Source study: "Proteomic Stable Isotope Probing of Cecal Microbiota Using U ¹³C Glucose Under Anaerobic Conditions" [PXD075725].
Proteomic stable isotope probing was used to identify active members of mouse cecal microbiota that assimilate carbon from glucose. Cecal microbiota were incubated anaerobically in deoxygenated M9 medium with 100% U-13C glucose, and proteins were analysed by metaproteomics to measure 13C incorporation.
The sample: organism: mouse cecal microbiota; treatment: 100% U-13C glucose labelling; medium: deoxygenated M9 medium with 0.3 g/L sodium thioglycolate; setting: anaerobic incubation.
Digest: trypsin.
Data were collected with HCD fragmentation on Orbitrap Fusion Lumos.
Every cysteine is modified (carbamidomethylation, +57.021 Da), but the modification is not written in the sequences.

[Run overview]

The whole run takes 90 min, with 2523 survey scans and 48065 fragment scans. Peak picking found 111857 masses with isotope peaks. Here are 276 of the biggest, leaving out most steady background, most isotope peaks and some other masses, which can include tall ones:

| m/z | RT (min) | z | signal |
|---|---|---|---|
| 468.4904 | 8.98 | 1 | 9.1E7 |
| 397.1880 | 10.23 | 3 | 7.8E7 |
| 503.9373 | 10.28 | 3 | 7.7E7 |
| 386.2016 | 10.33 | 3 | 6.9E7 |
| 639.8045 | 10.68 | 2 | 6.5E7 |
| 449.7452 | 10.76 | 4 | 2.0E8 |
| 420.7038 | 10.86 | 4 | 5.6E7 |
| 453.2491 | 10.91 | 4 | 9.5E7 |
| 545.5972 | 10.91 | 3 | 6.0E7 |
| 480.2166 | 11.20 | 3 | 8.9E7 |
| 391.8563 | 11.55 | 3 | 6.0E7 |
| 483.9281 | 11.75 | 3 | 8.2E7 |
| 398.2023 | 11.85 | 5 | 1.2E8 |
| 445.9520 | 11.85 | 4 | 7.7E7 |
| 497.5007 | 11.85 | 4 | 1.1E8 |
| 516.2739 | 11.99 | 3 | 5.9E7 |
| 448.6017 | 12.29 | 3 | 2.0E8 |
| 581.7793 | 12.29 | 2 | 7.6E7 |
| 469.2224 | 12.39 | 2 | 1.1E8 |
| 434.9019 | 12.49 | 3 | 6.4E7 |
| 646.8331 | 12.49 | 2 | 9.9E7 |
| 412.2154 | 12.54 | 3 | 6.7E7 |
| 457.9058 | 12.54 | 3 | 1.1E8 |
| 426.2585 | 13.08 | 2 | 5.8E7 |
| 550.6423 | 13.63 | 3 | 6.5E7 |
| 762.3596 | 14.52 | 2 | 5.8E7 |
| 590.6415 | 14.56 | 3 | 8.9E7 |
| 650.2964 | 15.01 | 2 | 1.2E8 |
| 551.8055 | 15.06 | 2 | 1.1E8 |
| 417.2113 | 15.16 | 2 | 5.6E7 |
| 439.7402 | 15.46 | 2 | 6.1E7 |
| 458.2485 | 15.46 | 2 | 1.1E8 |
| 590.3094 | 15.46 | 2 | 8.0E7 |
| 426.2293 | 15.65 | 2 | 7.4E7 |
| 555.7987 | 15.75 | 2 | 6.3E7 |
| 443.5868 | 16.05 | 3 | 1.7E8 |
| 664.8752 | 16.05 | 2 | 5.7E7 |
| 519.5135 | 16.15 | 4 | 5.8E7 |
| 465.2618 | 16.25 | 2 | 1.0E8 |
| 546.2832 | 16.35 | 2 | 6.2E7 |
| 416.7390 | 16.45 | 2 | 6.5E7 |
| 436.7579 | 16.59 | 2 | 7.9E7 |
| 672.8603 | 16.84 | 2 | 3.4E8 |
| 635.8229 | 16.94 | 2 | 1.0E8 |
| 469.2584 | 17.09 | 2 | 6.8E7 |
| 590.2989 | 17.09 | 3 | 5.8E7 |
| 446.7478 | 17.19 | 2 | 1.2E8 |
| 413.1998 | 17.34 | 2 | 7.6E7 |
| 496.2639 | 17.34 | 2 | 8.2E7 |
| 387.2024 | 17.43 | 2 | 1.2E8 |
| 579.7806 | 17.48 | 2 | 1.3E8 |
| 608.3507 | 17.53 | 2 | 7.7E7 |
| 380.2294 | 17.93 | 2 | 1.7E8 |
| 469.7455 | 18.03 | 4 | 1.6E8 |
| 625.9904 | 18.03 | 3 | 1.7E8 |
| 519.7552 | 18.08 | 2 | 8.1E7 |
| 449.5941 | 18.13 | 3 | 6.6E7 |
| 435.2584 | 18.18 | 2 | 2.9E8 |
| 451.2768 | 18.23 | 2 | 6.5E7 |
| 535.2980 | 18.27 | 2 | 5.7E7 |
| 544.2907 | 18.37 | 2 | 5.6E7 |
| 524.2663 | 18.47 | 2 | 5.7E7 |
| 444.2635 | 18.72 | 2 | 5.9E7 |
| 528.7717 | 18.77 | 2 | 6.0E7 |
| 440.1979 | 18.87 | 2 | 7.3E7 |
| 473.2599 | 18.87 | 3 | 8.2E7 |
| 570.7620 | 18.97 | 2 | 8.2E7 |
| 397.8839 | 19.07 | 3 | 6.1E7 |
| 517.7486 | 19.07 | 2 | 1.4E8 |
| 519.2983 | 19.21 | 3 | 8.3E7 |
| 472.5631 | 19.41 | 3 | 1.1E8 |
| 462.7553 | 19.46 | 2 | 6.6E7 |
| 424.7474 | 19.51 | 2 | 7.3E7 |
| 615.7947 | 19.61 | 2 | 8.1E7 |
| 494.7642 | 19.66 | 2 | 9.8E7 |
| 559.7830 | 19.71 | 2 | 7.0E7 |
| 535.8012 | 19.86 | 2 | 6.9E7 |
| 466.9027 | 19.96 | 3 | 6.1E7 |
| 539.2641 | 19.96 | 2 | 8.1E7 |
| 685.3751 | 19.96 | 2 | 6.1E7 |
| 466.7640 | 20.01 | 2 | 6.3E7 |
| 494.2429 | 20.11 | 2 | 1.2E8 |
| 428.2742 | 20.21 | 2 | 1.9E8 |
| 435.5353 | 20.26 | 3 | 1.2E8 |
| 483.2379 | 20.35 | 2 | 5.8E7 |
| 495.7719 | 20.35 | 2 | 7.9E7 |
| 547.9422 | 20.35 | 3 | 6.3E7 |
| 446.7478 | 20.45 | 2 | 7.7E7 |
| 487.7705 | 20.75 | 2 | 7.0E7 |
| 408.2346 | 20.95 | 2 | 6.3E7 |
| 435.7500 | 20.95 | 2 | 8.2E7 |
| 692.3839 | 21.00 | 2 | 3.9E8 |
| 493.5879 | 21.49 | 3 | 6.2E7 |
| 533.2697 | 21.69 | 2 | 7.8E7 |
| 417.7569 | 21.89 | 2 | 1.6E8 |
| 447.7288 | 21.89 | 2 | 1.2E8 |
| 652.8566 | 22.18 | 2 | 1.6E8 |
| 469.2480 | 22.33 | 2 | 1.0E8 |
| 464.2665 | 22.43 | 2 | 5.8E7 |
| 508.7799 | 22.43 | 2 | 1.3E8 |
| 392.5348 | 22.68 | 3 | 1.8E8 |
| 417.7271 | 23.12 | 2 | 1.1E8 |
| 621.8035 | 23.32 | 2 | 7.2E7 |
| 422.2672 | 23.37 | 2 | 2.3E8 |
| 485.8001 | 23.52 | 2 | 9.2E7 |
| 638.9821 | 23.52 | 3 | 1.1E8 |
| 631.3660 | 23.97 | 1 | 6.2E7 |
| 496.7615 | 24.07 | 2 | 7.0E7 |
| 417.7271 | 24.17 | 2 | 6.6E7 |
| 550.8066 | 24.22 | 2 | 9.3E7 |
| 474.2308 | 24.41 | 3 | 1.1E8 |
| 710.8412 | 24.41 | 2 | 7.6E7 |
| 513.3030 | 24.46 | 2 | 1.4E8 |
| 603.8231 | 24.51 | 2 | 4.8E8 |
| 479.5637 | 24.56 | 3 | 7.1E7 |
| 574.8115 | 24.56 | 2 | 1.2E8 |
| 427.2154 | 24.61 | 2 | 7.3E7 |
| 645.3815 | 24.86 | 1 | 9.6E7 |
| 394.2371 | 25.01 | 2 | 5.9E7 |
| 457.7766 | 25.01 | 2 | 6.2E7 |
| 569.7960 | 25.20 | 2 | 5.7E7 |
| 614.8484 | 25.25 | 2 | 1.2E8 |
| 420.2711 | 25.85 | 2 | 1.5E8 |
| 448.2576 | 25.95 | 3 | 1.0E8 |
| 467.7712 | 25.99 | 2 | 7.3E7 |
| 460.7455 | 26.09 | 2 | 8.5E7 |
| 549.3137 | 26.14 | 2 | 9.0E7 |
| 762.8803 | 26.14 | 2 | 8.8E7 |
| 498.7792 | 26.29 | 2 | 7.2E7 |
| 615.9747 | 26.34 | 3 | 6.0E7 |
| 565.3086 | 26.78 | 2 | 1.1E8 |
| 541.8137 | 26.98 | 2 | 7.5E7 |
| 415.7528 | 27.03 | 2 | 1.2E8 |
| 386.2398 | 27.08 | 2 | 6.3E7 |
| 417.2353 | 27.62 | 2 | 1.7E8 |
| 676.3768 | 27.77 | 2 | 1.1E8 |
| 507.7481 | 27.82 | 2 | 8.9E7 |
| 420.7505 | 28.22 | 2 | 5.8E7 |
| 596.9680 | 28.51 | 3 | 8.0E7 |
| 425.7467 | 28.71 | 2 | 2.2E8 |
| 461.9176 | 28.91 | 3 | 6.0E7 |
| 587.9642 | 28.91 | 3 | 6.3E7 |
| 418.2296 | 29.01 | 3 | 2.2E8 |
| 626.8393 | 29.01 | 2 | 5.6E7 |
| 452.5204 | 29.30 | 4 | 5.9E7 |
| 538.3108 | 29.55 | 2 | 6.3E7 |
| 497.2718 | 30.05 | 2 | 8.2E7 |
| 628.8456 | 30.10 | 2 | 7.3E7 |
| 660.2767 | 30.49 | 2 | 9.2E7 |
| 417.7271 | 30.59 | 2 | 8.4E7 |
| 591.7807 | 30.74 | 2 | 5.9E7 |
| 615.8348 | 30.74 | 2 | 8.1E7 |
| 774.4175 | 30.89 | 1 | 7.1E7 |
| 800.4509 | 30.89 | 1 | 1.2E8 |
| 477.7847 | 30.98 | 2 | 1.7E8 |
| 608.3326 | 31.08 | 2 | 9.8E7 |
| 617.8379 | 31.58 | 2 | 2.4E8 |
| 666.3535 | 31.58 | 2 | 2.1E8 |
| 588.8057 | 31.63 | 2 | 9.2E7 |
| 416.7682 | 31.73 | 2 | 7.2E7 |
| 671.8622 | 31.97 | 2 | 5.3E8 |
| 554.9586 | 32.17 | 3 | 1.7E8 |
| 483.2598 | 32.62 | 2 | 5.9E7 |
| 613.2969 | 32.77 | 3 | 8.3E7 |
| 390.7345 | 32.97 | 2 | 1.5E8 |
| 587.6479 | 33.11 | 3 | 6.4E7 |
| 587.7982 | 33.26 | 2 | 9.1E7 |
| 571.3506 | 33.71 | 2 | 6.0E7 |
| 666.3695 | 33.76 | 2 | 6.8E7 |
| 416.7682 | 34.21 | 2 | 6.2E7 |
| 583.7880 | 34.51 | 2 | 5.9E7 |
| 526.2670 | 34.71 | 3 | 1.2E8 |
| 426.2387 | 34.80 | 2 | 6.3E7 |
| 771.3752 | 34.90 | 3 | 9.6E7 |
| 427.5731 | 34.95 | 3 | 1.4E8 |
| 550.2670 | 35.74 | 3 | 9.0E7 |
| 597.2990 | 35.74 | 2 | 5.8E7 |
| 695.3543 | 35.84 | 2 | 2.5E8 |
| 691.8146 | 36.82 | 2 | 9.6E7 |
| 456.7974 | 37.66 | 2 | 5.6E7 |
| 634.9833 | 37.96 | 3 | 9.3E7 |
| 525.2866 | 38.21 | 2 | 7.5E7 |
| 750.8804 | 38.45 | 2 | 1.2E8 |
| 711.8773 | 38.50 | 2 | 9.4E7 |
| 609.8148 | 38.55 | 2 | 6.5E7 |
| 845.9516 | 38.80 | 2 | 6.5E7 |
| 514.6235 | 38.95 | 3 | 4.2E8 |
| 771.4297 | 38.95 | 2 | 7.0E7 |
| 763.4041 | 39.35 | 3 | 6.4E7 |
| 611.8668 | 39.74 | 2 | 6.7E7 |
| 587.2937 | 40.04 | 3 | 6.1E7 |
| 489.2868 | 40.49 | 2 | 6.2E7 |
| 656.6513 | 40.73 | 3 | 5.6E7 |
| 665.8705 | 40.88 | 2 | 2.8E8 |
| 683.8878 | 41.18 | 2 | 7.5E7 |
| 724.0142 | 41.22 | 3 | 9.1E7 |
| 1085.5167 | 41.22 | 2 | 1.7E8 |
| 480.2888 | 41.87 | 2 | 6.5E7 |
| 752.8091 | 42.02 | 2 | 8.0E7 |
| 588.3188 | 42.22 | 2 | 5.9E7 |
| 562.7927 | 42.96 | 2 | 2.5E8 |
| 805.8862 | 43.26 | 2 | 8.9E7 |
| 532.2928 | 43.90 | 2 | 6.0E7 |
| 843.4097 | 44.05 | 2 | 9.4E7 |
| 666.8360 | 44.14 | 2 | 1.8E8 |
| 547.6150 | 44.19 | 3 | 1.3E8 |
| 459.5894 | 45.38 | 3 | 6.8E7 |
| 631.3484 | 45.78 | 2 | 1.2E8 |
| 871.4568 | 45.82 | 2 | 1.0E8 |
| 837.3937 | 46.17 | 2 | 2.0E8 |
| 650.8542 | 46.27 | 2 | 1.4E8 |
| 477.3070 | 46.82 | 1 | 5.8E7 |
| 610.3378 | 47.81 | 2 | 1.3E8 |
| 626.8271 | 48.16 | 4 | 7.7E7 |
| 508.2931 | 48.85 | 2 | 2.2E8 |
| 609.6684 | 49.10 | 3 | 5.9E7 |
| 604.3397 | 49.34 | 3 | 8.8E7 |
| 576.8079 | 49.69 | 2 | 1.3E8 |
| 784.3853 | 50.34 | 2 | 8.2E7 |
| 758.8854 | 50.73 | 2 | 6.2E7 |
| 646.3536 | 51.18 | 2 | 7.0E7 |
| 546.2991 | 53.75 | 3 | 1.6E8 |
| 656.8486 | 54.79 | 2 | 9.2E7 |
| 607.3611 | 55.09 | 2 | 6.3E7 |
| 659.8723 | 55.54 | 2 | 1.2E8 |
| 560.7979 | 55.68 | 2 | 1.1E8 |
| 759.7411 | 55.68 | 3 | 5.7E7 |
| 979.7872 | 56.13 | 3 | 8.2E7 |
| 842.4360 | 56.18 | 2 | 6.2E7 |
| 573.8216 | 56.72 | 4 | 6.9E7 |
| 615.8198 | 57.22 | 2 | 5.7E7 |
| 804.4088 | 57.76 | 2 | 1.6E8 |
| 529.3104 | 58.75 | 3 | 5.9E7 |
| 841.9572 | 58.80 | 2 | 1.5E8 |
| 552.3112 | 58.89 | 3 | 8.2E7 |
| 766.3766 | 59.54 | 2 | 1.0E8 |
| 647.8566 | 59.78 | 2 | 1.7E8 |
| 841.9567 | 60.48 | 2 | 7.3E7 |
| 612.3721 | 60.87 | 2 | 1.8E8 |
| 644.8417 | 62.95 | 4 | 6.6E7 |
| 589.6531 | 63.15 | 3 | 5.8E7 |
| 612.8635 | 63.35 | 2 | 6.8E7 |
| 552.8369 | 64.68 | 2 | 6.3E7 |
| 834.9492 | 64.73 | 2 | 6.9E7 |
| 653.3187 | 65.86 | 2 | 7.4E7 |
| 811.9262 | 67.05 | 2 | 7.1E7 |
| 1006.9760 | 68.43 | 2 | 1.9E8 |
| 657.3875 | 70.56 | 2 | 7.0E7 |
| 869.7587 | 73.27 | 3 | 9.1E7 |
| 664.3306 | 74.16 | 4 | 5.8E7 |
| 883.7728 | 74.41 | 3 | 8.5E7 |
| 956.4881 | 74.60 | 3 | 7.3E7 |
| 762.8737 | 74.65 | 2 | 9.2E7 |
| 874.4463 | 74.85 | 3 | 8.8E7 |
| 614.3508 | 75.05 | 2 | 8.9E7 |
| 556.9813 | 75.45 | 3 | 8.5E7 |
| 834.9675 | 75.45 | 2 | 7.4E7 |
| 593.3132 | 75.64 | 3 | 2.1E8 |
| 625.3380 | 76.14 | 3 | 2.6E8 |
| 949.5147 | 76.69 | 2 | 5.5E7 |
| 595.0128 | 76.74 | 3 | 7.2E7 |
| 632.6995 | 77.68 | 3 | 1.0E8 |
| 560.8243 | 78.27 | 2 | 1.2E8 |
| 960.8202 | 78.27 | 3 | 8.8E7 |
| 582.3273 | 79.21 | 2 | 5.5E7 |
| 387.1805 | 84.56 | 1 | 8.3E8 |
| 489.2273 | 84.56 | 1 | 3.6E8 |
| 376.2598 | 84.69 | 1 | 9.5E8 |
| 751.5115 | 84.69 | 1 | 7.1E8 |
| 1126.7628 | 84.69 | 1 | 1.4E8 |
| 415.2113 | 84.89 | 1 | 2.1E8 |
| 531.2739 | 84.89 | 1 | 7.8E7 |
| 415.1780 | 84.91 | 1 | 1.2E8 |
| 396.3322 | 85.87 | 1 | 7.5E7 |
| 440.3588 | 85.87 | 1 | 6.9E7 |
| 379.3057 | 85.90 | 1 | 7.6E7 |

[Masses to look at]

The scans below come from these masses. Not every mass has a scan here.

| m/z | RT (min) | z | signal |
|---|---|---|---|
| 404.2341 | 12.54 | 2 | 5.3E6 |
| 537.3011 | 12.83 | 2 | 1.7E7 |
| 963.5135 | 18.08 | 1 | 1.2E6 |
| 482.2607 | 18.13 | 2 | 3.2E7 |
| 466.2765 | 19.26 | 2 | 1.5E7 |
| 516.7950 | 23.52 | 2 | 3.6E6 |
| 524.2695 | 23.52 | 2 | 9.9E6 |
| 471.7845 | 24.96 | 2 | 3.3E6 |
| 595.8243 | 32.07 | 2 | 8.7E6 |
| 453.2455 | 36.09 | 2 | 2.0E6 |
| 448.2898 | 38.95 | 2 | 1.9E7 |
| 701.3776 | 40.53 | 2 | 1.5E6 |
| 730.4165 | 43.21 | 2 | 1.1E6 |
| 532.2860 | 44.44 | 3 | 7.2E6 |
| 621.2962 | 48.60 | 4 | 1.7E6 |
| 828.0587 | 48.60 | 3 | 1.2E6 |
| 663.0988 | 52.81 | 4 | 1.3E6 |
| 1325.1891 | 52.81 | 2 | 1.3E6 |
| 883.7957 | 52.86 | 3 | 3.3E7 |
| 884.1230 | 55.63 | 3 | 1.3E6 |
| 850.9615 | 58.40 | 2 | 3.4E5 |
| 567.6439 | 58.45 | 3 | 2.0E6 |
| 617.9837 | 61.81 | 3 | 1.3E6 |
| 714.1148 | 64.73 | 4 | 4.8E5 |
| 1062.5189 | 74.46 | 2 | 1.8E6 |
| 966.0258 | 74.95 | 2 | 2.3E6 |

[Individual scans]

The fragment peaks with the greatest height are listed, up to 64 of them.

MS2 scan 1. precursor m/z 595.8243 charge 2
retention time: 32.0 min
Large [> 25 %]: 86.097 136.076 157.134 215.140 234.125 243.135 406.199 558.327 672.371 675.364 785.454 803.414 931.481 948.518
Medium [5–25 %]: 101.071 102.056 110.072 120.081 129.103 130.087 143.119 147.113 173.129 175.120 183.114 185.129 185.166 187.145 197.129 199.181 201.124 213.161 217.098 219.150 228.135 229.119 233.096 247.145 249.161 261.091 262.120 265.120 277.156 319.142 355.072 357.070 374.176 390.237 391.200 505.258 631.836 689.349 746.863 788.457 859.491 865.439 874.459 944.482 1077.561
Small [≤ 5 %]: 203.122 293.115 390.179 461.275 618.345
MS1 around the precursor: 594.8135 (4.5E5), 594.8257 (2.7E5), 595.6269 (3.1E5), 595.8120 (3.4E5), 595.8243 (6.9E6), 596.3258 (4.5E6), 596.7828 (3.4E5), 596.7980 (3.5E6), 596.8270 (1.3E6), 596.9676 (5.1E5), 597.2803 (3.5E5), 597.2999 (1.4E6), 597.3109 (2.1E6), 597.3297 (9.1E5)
Peptide candidates:
1) LEYLNPAGSVK 0.99
Labelled peaks:
immonium L/I: 86.10
immonium E: 102.06
y1-18: 129.10
y1-17: 130.09
immonium Y: 136.08
y1: 147.11
a2: 215.14
int(LN): 228.14
b2: 243.14
int(YL-28): 249.16
int(EY-28): 265.12
int(YL): 277.16
int(EY): 293.12
y4: 390.24
int(YLN): 391.20
b3: 406.20
y5: 461.28
y6: 558.33
y7: 672.37
y8: 785.45
y9: 948.52
y10: 1077.56
Probable co-eluting peptide: NFGAQGIGLCR, 2+, precursor 596.80. Ions: y1 175.12, b2 262.12, b3 319.14, b4 390.18, y4 505.26, y5 618.35, y6 675.36, y8 874.46, y9 931.48

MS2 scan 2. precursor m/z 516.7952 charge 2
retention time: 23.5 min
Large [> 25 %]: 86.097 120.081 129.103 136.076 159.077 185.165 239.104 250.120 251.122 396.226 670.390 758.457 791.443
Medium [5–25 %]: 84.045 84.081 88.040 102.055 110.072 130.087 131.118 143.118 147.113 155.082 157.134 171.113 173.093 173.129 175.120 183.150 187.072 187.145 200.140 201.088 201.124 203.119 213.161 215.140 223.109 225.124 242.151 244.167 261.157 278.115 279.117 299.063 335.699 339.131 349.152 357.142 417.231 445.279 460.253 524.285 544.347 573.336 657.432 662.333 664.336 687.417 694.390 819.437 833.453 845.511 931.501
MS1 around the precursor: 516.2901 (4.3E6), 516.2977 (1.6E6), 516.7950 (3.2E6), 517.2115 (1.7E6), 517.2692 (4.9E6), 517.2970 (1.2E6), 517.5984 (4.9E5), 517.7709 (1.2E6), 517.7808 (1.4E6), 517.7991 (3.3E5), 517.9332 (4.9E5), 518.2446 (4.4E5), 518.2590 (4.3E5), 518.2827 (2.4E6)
Peptide candidates:
1) DASTIVAINK as its M+1 isotope 0.80
Labelled peaks:
immonium K-17: 84.08
immonium L/I: 86.10
a1: 88.04
y1-18: 129.10
y1-17: 130.09
y1: 147.11
a2: 159.08
b2: 187.07
y2: 261.16
b4-18: 357.14
y4: 445.28
y5: 544.35
y6: 657.43
y8: 845.51

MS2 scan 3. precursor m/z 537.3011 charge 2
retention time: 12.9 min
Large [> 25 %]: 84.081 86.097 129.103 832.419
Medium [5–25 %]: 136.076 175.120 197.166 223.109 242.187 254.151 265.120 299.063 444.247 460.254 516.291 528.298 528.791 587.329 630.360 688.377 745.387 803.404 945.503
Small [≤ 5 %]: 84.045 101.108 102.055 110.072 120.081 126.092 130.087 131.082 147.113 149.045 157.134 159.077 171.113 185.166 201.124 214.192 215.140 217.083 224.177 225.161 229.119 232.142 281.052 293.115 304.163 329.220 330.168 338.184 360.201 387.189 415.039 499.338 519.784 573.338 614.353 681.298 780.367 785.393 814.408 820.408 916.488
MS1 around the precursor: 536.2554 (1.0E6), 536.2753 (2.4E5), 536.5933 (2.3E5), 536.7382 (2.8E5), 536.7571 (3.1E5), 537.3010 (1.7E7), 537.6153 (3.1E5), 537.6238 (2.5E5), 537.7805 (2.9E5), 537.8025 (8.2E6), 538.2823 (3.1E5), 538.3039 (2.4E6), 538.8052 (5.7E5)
Peptide candidates:
1) KISDGIGVER 0.99
Labelled peaks:
immonium E-18: 84.05
immonium K-17: 84.08
immonium L/I: 86.10
a1: 101.11
immonium E: 102.06
y1: 175.12
a2: 214.19
b2-18: 224.18
b2-17: 225.16
b2: 242.19
y2: 304.16
b3: 329.22
b4: 444.25
y4: 460.25
precursor-18^2: 528.30
precursor-17^2: 528.79
y5: 573.34
b6: 614.35
y6: 630.36
y7: 745.39
y8-18: 814.41
y8: 832.42
y9: 945.50

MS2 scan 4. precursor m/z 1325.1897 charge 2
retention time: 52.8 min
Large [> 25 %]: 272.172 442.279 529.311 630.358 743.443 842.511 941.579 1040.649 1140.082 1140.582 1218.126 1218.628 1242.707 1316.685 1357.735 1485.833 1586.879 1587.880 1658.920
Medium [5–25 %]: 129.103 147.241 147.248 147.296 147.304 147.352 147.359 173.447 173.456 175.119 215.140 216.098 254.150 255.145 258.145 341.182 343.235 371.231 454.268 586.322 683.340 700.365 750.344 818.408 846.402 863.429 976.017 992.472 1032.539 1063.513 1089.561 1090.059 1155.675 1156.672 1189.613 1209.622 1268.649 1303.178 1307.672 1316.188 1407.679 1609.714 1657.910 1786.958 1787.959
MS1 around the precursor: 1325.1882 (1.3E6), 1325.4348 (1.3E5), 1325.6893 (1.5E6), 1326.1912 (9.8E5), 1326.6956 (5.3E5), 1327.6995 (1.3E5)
Peptide candidates:
1) ITGVTNNYEATKDSDVVVITSGIPR 0.99
Labelled peaks:
y1: 175.12
b2: 215.14
int(TN): 216.10
b3-18: 254.15
y2-17: 255.15
int(TGV): 258.15
y2: 272.17
a4: 343.24
b4: 371.23
y4: 442.28
b5-18: 454.27
y5: 529.31
b6: 586.32
y6: 630.36
b7-17: 683.34
b7: 700.37
y7: 743.44
y8: 842.51
b8-17: 846.40
b8: 863.43
y9: 941.58
b9: 992.47
y19^2: 1032.54
y10: 1040.65
b10: 1063.51
y20^2: 1089.56
y20^2+i: 1090.06
y21^2: 1140.08
y21^2+i: 1140.58
y11: 1155.68
y11+i: 1156.67
b23^2: 1189.61
y23-17^2: 1209.62
y23^2: 1218.13
y23^2+i: 1218.63
y12: 1242.71
y24^2: 1268.65
precursor-18^2: 1316.19
precursor-17^2: 1316.69
y13: 1357.74
b13: 1407.68
y14: 1485.83
y15: 1586.88
y15+i: 1587.88
y16: 1657.91
y16+i: 1658.92
y17: 1786.96
y17+i: 1787.96

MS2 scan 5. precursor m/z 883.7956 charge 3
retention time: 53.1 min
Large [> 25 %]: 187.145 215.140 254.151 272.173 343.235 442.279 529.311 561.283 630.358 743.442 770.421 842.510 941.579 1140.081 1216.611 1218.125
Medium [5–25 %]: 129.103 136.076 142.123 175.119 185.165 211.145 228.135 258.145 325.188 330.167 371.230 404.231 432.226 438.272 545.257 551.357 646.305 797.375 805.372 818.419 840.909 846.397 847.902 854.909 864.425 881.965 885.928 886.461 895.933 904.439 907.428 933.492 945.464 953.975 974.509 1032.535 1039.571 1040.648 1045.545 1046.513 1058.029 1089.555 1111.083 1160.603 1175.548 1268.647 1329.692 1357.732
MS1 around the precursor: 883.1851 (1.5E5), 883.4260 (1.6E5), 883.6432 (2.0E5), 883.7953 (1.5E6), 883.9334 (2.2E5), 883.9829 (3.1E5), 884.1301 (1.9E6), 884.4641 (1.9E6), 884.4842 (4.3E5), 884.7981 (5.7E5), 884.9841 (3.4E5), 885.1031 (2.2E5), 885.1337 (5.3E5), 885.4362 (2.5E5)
Same neutral mass as scan 4, in a different charge state and at about the same time. Recurring here: that scan's y9, y10, y13, y19^2, y20^2, y21^2, y23^2 and y24^2.
Peptide candidates:
1) ITGVTNNYEATKDSDVVVITSGIPR 0.99
Labelled peaks:
immonium Y: 136.08
y1: 175.12
a2: 187.15
int(IP): 211.15
b2: 215.14
b3-18: 254.15
int(TGV): 258.15
y2: 272.17
a4: 343.24
b4: 371.23
y4: 442.28
y5: 529.31
y6: 630.36
y7: 743.44
b15^2: 805.37
y8: 842.51
b8-17: 846.40
b16^2: 854.91
b17-17^2: 895.93
b17^2: 904.44
y9: 941.58
b18-17^2: 945.46
b18^2: 953.98
y19^2: 1032.54
y10: 1040.65
y20^2: 1089.56
y21^2: 1140.08
y23^2: 1218.13
y24^2: 1268.65
y13: 1357.73

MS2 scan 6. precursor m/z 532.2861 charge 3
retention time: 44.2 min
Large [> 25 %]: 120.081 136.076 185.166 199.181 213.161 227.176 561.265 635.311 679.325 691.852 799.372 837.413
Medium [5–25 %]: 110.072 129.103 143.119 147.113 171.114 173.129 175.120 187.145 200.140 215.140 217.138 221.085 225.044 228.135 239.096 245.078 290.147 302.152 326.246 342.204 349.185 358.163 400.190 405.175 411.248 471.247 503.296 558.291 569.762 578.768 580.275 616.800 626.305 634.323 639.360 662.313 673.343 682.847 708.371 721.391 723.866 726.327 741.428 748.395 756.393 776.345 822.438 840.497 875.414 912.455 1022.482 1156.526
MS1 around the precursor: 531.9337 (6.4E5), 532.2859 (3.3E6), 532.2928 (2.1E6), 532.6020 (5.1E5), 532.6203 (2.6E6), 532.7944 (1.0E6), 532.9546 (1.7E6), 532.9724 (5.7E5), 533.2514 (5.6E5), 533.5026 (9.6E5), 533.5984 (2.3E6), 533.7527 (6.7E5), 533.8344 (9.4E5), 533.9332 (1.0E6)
Peptide candidates:
1) VILIDEIHTPDSSR 0.99
Labelled peaks:
immonium H: 110.07
y1: 175.12
a2: 185.17
int(IL-28): 199.18
b2: 213.16
int(IL): 227.18
int(DE): 245.08
b3: 326.25
int(LID): 342.20
y3: 349.19
int(IDE): 358.16
y7^2: 400.19
int(LIDE): 471.25
y5: 561.27
y10-18^2: 569.76
y10^2: 578.77
y11-18^2: 626.31
y11^2: 635.31
y6: 662.31
y12-18^2: 682.85
y12^2: 691.85
y13^2: 748.40
y7: 799.37
y8: 912.46
y10: 1156.53

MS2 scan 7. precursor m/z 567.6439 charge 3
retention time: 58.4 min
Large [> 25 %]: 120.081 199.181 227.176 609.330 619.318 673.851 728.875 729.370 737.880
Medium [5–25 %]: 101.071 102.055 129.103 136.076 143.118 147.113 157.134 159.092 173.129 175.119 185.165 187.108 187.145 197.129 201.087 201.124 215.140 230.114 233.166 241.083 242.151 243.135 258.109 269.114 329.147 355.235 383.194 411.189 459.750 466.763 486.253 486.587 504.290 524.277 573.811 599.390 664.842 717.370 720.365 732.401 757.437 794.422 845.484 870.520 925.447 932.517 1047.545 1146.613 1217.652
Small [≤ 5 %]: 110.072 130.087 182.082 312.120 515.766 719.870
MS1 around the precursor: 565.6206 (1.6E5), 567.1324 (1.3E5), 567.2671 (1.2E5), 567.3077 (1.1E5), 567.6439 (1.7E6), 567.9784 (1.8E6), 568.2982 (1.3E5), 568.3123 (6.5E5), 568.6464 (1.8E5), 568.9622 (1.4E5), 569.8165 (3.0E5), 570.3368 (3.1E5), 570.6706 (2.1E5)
Peptide candidates:
1) LLQEAVDSLLDNSRK 0.99
Labelled peaks:
immonium Q: 101.07
immonium E: 102.06
y1-18: 129.10
y1-17: 130.09
y1: 147.11
int(SL-28): 173.13
a2: 199.18
int(EA): 201.09
int(SL): 201.12
b2: 227.18
int(QE-28): 230.11
int(LQ): 242.15
int(QE): 258.11
int(QEA): 329.15
b3: 355.24
y8^2: 466.76
y4: 504.29
y9-17^2: 515.77
y9^2: 524.28
y10^2: 573.81
y11^2: 609.33
y5: 619.32
y12-18^2: 664.84
y12^2: 673.85
y13-18^2: 728.88
y13-17^2: 729.37
y6: 732.40
y13^2: 737.88
y14^2: 794.42
y7: 845.48
y8: 932.52
y9: 1047.55
y10: 1146.61
y11: 1217.65

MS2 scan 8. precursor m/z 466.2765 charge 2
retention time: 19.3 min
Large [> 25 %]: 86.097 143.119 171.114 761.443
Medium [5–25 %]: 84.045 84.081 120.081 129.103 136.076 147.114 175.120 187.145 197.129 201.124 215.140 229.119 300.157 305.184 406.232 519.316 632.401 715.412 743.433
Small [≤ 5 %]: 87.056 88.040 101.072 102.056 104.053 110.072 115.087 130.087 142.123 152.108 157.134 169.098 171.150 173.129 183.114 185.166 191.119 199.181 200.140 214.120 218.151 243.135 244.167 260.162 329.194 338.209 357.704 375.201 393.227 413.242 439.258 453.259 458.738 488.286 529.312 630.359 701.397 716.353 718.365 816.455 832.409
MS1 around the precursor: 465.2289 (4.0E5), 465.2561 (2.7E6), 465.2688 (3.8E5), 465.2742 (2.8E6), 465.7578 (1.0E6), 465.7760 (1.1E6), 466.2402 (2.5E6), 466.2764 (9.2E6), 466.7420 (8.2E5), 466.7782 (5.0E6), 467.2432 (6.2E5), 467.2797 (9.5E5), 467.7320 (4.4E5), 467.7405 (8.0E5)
Peptide candidates:
1) AVEILTSAK 0.99
Labelled peaks:
immonium E-18: 84.05
immonium K-17: 84.08
immonium L/I: 86.10
immonium E: 102.06
y1-18: 129.10
y1-17: 130.09
a2: 143.12
y1: 147.11
b2: 171.11
int(LT-28): 187.15
int(LT-18): 197.13
y2-18: 200.14
y2-17: 201.12
int(LT): 215.14
y2: 218.15
int(VE): 229.12
int(EI): 243.14
y5^2: 260.16
b3: 300.16
y3: 305.18
y4: 406.23
b4: 413.24
y5: 519.32
y6: 632.40
y7-18: 743.43
y7: 761.44

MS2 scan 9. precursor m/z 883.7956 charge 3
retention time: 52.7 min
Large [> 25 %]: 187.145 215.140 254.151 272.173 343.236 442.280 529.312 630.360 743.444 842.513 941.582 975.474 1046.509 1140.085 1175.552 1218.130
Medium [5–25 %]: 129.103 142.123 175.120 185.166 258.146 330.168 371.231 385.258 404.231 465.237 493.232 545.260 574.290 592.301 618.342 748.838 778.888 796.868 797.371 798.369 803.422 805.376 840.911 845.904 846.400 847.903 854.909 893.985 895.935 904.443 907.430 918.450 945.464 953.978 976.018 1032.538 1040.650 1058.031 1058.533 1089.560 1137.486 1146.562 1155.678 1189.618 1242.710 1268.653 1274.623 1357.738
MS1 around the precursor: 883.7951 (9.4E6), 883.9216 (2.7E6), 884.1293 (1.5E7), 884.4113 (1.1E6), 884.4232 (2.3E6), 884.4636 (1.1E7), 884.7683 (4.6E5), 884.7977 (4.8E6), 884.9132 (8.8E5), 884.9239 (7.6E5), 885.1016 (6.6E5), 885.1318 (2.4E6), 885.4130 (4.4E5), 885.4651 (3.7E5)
The same precursor as scan 5 and at about the same time. Recurring here: that scan's y9, y10, y13, y19^2, y20^2, y21^2, y23^2 and y24^2.
Peptide candidates:
1) ITGVTNNYEATKDSDVVVITSGIPR 0.99
Labelled peaks:
y1: 175.12
a2: 187.15
b2: 215.14
b3-18: 254.15
int(TGV): 258.15
y2: 272.17
a4: 343.24
b4: 371.23
y3: 385.26
y4: 442.28
y5: 529.31
y6: 630.36
y7: 743.44
b15-17^2: 796.87
b15-17^2+i: 797.37
b15^2: 805.38
y8: 842.51
b16-18^2: 845.90
b8-17: 846.40
b16^2: 854.91
y17^2: 893.99
b17-17^2: 895.94
b17^2: 904.44
y9: 941.58
b18-17^2: 945.46
b18^2: 953.98
y19^2: 1032.54
y10: 1040.65
y20^2: 1089.56
y21^2: 1140.09
y11: 1155.68
b23^2: 1189.62
y23^2: 1218.13
y12: 1242.71
y24^2: 1268.65
y13: 1357.74

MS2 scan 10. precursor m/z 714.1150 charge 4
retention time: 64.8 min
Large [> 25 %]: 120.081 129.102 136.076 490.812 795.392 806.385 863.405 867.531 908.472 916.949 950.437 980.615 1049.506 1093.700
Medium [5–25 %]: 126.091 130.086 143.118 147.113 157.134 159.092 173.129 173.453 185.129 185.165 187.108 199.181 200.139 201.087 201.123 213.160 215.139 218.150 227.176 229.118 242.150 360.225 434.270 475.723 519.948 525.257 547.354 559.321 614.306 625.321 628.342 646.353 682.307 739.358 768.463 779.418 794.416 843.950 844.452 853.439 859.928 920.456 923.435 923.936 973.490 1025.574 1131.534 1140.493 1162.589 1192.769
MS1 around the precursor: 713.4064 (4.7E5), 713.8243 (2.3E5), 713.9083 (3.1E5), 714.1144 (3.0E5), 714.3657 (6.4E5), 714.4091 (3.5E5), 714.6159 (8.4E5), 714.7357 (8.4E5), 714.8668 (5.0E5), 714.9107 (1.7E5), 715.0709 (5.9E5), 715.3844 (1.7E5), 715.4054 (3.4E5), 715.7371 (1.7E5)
Peptide candidates: unidentified

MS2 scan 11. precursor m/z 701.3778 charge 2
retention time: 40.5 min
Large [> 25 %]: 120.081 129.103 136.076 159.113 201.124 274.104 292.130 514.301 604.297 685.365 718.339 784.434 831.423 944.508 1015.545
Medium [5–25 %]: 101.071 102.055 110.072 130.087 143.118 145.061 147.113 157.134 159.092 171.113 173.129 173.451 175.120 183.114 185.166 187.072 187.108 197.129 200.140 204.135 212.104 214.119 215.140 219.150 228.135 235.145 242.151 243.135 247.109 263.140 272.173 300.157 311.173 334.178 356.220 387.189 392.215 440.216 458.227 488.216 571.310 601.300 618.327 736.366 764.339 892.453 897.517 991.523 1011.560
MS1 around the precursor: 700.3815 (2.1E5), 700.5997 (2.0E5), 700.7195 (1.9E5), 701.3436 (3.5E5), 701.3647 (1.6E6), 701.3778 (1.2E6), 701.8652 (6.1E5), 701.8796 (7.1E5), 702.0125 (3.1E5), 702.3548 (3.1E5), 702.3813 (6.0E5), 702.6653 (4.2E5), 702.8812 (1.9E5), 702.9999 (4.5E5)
Peptide candidates:
1) SGFVNIVGNPNVGK 0.99
Labelled peaks:
immonium F: 120.08
y1-18: 129.10
y1-17: 130.09
b2: 145.06
y1: 147.11
y2-17: 187.11
y2: 204.14
b3: 292.13
int(PNV): 311.17
b5-17: 488.22
y5: 514.30
b6-17: 601.30
b6: 618.33
y7: 685.37
y8: 784.43
y9: 897.52
y10: 1011.56

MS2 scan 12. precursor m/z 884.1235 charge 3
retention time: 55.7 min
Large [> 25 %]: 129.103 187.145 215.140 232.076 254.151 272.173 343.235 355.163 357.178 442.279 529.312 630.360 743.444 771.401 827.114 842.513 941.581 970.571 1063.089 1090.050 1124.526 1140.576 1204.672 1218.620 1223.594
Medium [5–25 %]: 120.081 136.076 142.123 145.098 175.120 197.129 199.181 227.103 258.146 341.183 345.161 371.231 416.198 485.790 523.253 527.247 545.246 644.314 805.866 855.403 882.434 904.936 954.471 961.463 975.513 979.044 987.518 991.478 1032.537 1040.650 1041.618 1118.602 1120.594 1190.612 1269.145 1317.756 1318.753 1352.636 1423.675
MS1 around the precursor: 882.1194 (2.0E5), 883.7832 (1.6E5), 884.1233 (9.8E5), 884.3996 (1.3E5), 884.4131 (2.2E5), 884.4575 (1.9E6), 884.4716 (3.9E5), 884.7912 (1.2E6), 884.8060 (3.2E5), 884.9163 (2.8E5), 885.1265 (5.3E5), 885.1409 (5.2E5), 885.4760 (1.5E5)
Relative to scan 5, this peptide measures about 0.98 Da heavier. Shared peaks include scan 5's y4, y5, y6, y7, y8, y9, y10 and y19^2. Shifted by that mass, divided by the ion's charge: scan 5's b15^2 to 805.87, b16^2 to 855.40, b17^2 to 904.94, b18^2 to 954.47, y20^2 to 1090.05.
Peptide candidates:
1) ITGVTN(deam)NYEATKDSDVVVITSGIPR 0.90
2) ITGVTNN(deam)YEATKDSDVVVITSGIPR 0.05
Labelled peaks, assuming the first:
immonium Y: 136.08
y1: 175.12
a2: 187.15
b2-18: 197.13
b2: 215.14
b3-18: 254.15
int(TGV): 258.15
y2: 272.17
a4: 343.24
b4: 371.23
y4: 442.28
y5: 529.31
y6: 630.36
y7: 743.44
b15^2: 805.87
y8: 842.51
b16^2: 855.40
b17^2: 904.94
y9: 941.58
b18^2: 954.47
y18^2: 975.51
y19^2: 1032.54
y10: 1040.65
y20^2: 1090.05
y21^2: 1140.58
y23^2: 1218.62
y24^2: 1269.15

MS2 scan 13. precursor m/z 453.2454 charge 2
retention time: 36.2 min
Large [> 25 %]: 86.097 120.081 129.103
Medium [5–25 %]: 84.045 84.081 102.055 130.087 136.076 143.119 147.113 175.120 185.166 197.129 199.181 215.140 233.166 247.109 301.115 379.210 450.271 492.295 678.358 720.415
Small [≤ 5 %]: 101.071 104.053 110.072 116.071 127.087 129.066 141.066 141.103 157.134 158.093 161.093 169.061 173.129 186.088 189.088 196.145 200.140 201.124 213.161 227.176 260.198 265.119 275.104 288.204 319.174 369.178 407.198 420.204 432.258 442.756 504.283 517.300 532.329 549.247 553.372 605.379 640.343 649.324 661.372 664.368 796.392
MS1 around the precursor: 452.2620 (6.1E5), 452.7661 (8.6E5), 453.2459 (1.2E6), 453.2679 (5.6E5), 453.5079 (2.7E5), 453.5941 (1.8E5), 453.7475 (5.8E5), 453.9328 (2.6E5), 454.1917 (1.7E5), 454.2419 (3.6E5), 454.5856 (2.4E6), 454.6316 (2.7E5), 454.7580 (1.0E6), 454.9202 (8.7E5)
Peptide candidates:
1) ANDILGFR 0.70
Labelled peaks:
immonium L/I: 86.10
immonium F: 120.08
a2: 158.09
b2-17: 169.06
y1: 175.12
b2: 186.09
b3: 301.12
y3: 379.21
y4: 492.30
y5: 605.38

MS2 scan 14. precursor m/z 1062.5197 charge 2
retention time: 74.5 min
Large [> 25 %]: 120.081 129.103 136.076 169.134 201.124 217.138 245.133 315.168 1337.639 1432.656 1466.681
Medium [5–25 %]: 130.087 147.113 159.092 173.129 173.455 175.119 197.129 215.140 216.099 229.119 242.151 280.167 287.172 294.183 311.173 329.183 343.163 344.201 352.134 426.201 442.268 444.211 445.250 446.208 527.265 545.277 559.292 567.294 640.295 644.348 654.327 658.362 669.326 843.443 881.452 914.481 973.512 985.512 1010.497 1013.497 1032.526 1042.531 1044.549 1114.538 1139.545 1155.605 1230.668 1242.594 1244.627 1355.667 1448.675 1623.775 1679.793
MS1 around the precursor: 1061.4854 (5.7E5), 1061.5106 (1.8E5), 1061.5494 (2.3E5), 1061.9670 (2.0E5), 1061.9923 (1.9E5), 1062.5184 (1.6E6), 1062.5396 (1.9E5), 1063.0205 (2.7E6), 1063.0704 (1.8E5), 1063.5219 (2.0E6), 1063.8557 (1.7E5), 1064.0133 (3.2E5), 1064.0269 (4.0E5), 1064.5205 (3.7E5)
Peptide candidates:
1) IMVTGGVEPTEENLSSWFK 0.99
Labelled peaks:
immonium F: 120.08
y1-18: 129.10
y1-17: 130.09
y1: 147.11
immonium W: 159.09
int(VT-28): 173.13
int(VT): 201.12
int(TGG): 216.10
a2: 217.14
int(VE): 229.12
b2: 245.13
y2: 294.18
int(NLS): 315.17
int(GGVE): 343.16
b3: 344.20
int(ENLS): 444.21
b4: 445.25
b6: 559.29
y4: 567.29
y5: 654.33
b7: 658.36
y11^2: 669.33
y7: 881.45
b10: 985.51
y8: 1010.50
b11: 1114.54
y9: 1139.55
y11: 1337.64
y12-18: 1448.68
y12: 1466.68
y15: 1679.79

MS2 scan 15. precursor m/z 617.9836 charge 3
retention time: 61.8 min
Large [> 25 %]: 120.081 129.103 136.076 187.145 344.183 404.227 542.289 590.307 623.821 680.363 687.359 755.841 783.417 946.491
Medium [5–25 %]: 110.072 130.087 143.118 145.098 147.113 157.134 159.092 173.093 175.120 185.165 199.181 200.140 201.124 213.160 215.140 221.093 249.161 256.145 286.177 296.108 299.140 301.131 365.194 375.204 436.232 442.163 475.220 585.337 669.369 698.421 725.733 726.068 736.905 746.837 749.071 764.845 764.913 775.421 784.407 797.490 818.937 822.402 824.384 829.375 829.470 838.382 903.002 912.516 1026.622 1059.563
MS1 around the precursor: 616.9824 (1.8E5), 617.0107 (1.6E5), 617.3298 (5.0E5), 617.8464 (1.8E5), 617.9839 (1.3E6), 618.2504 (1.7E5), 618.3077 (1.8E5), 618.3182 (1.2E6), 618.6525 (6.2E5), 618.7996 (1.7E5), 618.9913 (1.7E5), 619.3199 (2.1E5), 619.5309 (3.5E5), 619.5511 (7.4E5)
Peptide candidates:
1) ESYLLYHEELESLVK 0.90
Labelled peaks:
immonium H: 110.07
y1-18: 129.10
y1-17: 130.09
immonium Y: 136.08
y1: 147.11
y4-17^2: 215.14
b4-18: 475.22
y9^2: 542.29
y10^2: 623.82
y11^2: 680.36
y12^2: 736.91

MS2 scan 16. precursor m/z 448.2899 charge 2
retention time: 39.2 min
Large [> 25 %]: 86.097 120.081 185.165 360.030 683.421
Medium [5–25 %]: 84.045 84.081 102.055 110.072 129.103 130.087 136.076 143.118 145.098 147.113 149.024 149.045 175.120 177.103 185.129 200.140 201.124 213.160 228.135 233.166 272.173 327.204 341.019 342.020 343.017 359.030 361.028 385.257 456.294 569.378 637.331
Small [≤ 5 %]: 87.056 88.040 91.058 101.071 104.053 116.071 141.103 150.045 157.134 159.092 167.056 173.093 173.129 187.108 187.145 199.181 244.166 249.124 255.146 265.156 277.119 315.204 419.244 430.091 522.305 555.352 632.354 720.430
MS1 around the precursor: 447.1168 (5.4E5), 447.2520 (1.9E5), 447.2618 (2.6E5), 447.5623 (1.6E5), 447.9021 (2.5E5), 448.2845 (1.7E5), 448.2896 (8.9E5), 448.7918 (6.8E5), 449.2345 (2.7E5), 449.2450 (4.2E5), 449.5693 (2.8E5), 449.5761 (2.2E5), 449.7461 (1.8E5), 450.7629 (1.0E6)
Peptide candidates:
1) LVNLALPR 0.99
Labelled peaks:
immonium L/I: 86.10
immonium N: 87.06
y1: 175.12
a2: 185.17
b2: 213.16
y2-17: 255.15
y2: 272.17
b3: 327.20
y3: 385.26
y4: 456.29
y5: 569.38
y6: 683.42

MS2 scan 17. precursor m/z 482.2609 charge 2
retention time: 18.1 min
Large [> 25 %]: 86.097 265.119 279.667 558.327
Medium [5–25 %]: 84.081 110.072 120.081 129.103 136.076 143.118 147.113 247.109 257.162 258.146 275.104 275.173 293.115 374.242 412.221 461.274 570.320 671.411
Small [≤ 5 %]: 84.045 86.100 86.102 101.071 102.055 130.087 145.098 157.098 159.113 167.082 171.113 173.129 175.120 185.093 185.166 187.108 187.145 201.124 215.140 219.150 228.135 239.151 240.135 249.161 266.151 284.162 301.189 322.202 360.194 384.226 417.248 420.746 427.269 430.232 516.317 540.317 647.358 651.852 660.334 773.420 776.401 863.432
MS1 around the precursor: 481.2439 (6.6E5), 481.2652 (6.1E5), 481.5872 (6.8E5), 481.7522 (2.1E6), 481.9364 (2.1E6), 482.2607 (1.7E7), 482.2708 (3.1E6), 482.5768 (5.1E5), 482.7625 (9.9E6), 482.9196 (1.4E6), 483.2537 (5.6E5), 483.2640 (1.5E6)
Peptide candidates:
1) EYIPSVQK 0.99
Labelled peaks:
immonium E-18: 84.05
immonium K-17: 84.08
immonium L/I: 86.10
immonium Q: 101.07
a1: 102.06
y1-18: 129.10
y1-17: 130.09
immonium Y: 136.08
y1: 147.11
int(PS-28): 157.10
int(PS-18): 167.08
int(PS): 185.09
int(VQ): 228.14
y2-18: 257.16
y2-17: 258.15
a2: 265.12
int(PSV-18): 266.15
b2-18: 275.10
y2: 275.17
y5^2: 279.67
int(PSV): 284.16
b2: 293.12
y3: 374.24
int(PSVQ): 412.22
y4: 461.27
y5-18: 540.32
y5: 558.33
y6: 671.41
Probable co-eluting peptide: VSEMVIER, 2+, precursor 481.75. Ions: y1 175.12, b2 187.11, y3 417.25, y4 516.32, y5 647.36, y6 776.40, y7 863.43

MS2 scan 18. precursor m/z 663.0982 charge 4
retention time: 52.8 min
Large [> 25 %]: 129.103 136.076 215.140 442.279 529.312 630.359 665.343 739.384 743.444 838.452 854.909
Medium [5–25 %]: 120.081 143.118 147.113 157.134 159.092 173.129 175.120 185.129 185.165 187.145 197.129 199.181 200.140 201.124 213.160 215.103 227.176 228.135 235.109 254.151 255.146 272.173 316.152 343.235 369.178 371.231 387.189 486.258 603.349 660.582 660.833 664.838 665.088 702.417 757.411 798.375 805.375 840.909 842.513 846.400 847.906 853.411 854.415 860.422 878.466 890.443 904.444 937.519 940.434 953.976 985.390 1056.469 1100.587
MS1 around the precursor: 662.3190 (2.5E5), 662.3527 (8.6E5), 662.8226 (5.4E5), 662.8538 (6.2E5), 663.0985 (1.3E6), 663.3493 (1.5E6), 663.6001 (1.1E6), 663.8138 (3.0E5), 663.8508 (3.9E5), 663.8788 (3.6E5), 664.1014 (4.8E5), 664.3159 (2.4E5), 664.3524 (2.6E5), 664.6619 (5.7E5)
Same neutral mass as scan 4, at another charge and at about the same time. Shared peaks include scan 4's b4, y1, y2, y4, y5, y6, y7 and y8.
Peptide candidates:
1) ITGVTNNYEATKDSDVVVITSGIPR 0.90
Labelled peaks:
immonium Y: 136.08
int(VT-28): 173.13
y1: 175.12
int(VI-28): 185.17
a2: 187.15
b2-18: 197.13
int(VT): 201.12
int(VI): 213.16
int(DV): 215.10
b2: 215.14
b3-18: 254.15
y2-17: 255.15
y2: 272.17
a4: 343.24
b4: 371.23
y4: 442.28
y5: 529.31
y6: 630.36
y7: 743.44
b15^2: 805.38
y8: 842.51
b8-17: 846.40
b16^2: 854.91
b17^2: 904.44
b18^2: 953.98

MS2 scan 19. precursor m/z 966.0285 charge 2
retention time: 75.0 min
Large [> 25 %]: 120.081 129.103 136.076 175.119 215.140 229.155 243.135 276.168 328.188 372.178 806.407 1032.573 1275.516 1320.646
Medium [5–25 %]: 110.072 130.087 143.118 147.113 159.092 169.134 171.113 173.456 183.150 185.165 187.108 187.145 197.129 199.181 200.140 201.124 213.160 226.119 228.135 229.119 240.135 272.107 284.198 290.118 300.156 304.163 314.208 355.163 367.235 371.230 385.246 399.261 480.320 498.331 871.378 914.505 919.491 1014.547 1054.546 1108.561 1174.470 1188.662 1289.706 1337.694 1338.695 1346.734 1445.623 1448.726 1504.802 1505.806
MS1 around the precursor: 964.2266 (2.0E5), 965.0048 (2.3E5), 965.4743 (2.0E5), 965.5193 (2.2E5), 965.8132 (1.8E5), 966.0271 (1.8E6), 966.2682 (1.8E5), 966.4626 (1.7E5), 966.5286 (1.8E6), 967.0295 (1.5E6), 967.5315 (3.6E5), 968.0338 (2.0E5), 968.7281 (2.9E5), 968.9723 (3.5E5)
Peptide candidates:
1) VLDVGTGTGVLIPYLEER 0.99
Labelled peaks:
immonium Y: 136.08
y1: 175.12
a2: 185.17
b2: 213.16
y2: 304.16
b3: 328.19
int(TGVL): 371.23
int(LEE): 372.18
y6: 806.41
y7: 919.49
y8: 1032.57
y10: 1188.66
y11: 1289.71
y12: 1346.73
y14: 1504.80
y14+i: 1505.81

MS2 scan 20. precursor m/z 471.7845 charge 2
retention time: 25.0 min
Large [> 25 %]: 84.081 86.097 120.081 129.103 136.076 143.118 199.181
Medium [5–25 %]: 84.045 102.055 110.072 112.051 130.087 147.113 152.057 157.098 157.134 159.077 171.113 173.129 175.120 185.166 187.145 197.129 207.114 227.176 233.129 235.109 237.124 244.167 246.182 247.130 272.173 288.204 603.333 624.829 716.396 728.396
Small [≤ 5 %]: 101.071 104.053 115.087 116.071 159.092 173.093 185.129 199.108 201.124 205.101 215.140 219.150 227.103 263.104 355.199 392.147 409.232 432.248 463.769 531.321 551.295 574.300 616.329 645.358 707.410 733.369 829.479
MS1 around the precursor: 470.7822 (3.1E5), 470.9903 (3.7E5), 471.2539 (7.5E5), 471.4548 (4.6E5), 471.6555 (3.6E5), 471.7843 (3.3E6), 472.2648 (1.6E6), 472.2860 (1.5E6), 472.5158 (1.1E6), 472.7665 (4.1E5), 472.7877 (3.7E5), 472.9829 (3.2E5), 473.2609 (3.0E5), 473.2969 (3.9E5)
Peptide candidates:
1) LLANVADVK 0.95
Labelled peaks:
immonium K-17: 84.08
immonium L/I: 86.10
y1-18: 129.10
y1-17: 130.09
y1: 147.11
a2: 199.18
b2: 227.18
y2: 246.18
y4: 432.25
y5: 531.32
y6: 645.36
y7: 716.40
y8: 829.48

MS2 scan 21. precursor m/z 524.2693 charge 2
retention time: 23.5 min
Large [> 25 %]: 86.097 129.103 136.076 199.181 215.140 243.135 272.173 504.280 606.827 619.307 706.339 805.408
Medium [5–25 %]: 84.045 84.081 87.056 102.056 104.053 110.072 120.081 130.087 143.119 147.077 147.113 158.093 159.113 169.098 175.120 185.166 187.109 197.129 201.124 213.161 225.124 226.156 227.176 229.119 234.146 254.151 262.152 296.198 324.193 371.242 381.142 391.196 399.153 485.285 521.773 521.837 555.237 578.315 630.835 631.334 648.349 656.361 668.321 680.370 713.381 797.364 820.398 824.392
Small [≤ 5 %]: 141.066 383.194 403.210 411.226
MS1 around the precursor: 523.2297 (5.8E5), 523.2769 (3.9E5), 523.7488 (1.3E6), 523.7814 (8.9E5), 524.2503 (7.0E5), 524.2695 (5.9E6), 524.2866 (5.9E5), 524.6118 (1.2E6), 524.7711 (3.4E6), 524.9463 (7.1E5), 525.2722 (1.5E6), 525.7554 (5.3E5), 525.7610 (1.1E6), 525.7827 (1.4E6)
Peptide candidates:
1) ELVSDIESR 0.99
Labelled peaks:
immonium E-18: 84.05
immonium L/I: 86.10
a1: 102.06
y1-17: 158.09
int(VS-28): 159.11
int(VS-18): 169.10
y1: 175.12
int(LV-28): 185.17
int(VS): 187.11
int(DI-28): 201.12
int(LV): 213.16
a2: 215.14
b2-18: 225.12
int(DI): 229.12
b2: 243.14
y2: 262.15
b3-18: 324.19
y3: 391.20
y7^2: 403.21
b4-18: 411.23
y4: 504.28
y5: 619.31
y6: 706.34
y7: 805.41

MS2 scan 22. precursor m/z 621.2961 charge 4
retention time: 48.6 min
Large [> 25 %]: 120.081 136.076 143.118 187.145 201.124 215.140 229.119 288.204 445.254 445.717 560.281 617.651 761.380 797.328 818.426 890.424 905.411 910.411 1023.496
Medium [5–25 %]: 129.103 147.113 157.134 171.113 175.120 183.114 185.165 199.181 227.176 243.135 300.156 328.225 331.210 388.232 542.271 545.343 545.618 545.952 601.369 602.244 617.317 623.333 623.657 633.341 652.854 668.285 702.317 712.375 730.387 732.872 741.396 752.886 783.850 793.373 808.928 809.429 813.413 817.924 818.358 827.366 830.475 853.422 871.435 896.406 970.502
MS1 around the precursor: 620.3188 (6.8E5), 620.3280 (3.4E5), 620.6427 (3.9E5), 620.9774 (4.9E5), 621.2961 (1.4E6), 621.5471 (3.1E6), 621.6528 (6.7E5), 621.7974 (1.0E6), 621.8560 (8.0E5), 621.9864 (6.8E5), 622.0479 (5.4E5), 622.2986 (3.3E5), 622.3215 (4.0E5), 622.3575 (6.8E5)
Peptide candidates:
1) DKDENPYYQHLYSVGLDGGGVR 0.99
Labelled peaks:
immonium Y: 136.08
y1: 175.12
y3: 331.21
y4: 388.23
y5: 445.25
y6-18: 542.27
y6: 560.28
b5: 602.24
b11^2: 702.32
y8-18: 712.38
y8: 730.39
b12^2: 783.85
b13-18^2: 818.36
b13^2: 827.37
b15-18^2: 896.41
b15^2: 905.41

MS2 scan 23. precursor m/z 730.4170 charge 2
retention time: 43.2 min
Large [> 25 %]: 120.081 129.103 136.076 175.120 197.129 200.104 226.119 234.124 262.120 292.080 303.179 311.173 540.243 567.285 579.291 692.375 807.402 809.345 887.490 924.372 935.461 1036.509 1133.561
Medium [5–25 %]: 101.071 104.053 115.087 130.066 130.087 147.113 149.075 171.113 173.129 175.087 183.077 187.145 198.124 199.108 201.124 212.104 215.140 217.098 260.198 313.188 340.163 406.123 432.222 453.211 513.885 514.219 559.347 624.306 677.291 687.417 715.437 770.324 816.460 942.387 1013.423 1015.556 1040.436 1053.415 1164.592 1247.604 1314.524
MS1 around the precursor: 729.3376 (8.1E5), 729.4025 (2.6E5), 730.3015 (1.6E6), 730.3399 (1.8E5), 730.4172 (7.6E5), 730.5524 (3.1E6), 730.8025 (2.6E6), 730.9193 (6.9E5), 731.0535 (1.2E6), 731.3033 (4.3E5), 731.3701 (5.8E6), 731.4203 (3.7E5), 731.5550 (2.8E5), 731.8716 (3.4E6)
Peptide candidates: not identified

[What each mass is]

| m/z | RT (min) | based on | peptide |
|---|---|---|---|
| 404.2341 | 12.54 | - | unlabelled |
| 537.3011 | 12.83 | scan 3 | KISDGIGVER |
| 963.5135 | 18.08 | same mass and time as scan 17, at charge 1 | EYIPSVQK |
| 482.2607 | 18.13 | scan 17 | EYIPSVQK |
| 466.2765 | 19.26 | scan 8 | AVEILTSAK |
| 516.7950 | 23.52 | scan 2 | DASTIVAINK as its M+1 isotope (uncertain) |
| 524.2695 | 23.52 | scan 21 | ELVSDIESR |
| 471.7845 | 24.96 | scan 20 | LLANVADVK |
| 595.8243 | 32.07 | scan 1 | LEYLNPAGSVK |
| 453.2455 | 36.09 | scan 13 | ANDILGFR (uncertain) |
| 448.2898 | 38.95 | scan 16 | LVNLALPR |
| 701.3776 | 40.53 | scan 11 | SGFVNIVGNPNVGK |
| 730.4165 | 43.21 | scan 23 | unlabelled |
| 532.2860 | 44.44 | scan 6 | VILIDEIHTPDSSR |
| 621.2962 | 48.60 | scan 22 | DKDENPYYQHLYSVGLDGGGVR |
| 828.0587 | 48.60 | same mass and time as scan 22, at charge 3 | DKDENPYYQHLYSVGLDGGGVR |
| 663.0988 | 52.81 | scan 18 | ITGVTNNYEATKDSDVVVITSGIPR |
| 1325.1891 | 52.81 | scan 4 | ITGVTNNYEATKDSDVVVITSGIPR |
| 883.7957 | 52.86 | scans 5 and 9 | ITGVTNNYEATKDSDVVVITSGIPR |
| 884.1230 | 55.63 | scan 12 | ITGVTN(deam)NYEATKDSDVVVITSGIPR (site uncertain) |
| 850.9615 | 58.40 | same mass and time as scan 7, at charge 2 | LLQEAVDSLLDNSRK |
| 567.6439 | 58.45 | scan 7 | LLQEAVDSLLDNSRK |
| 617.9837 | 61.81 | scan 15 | ESYLLYHEELESLVK |
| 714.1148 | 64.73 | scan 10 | unlabelled |
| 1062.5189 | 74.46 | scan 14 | IMVTGGVEPTEENLSSWFK |
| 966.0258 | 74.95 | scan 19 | VLDVGTGTGVLIPYLEER |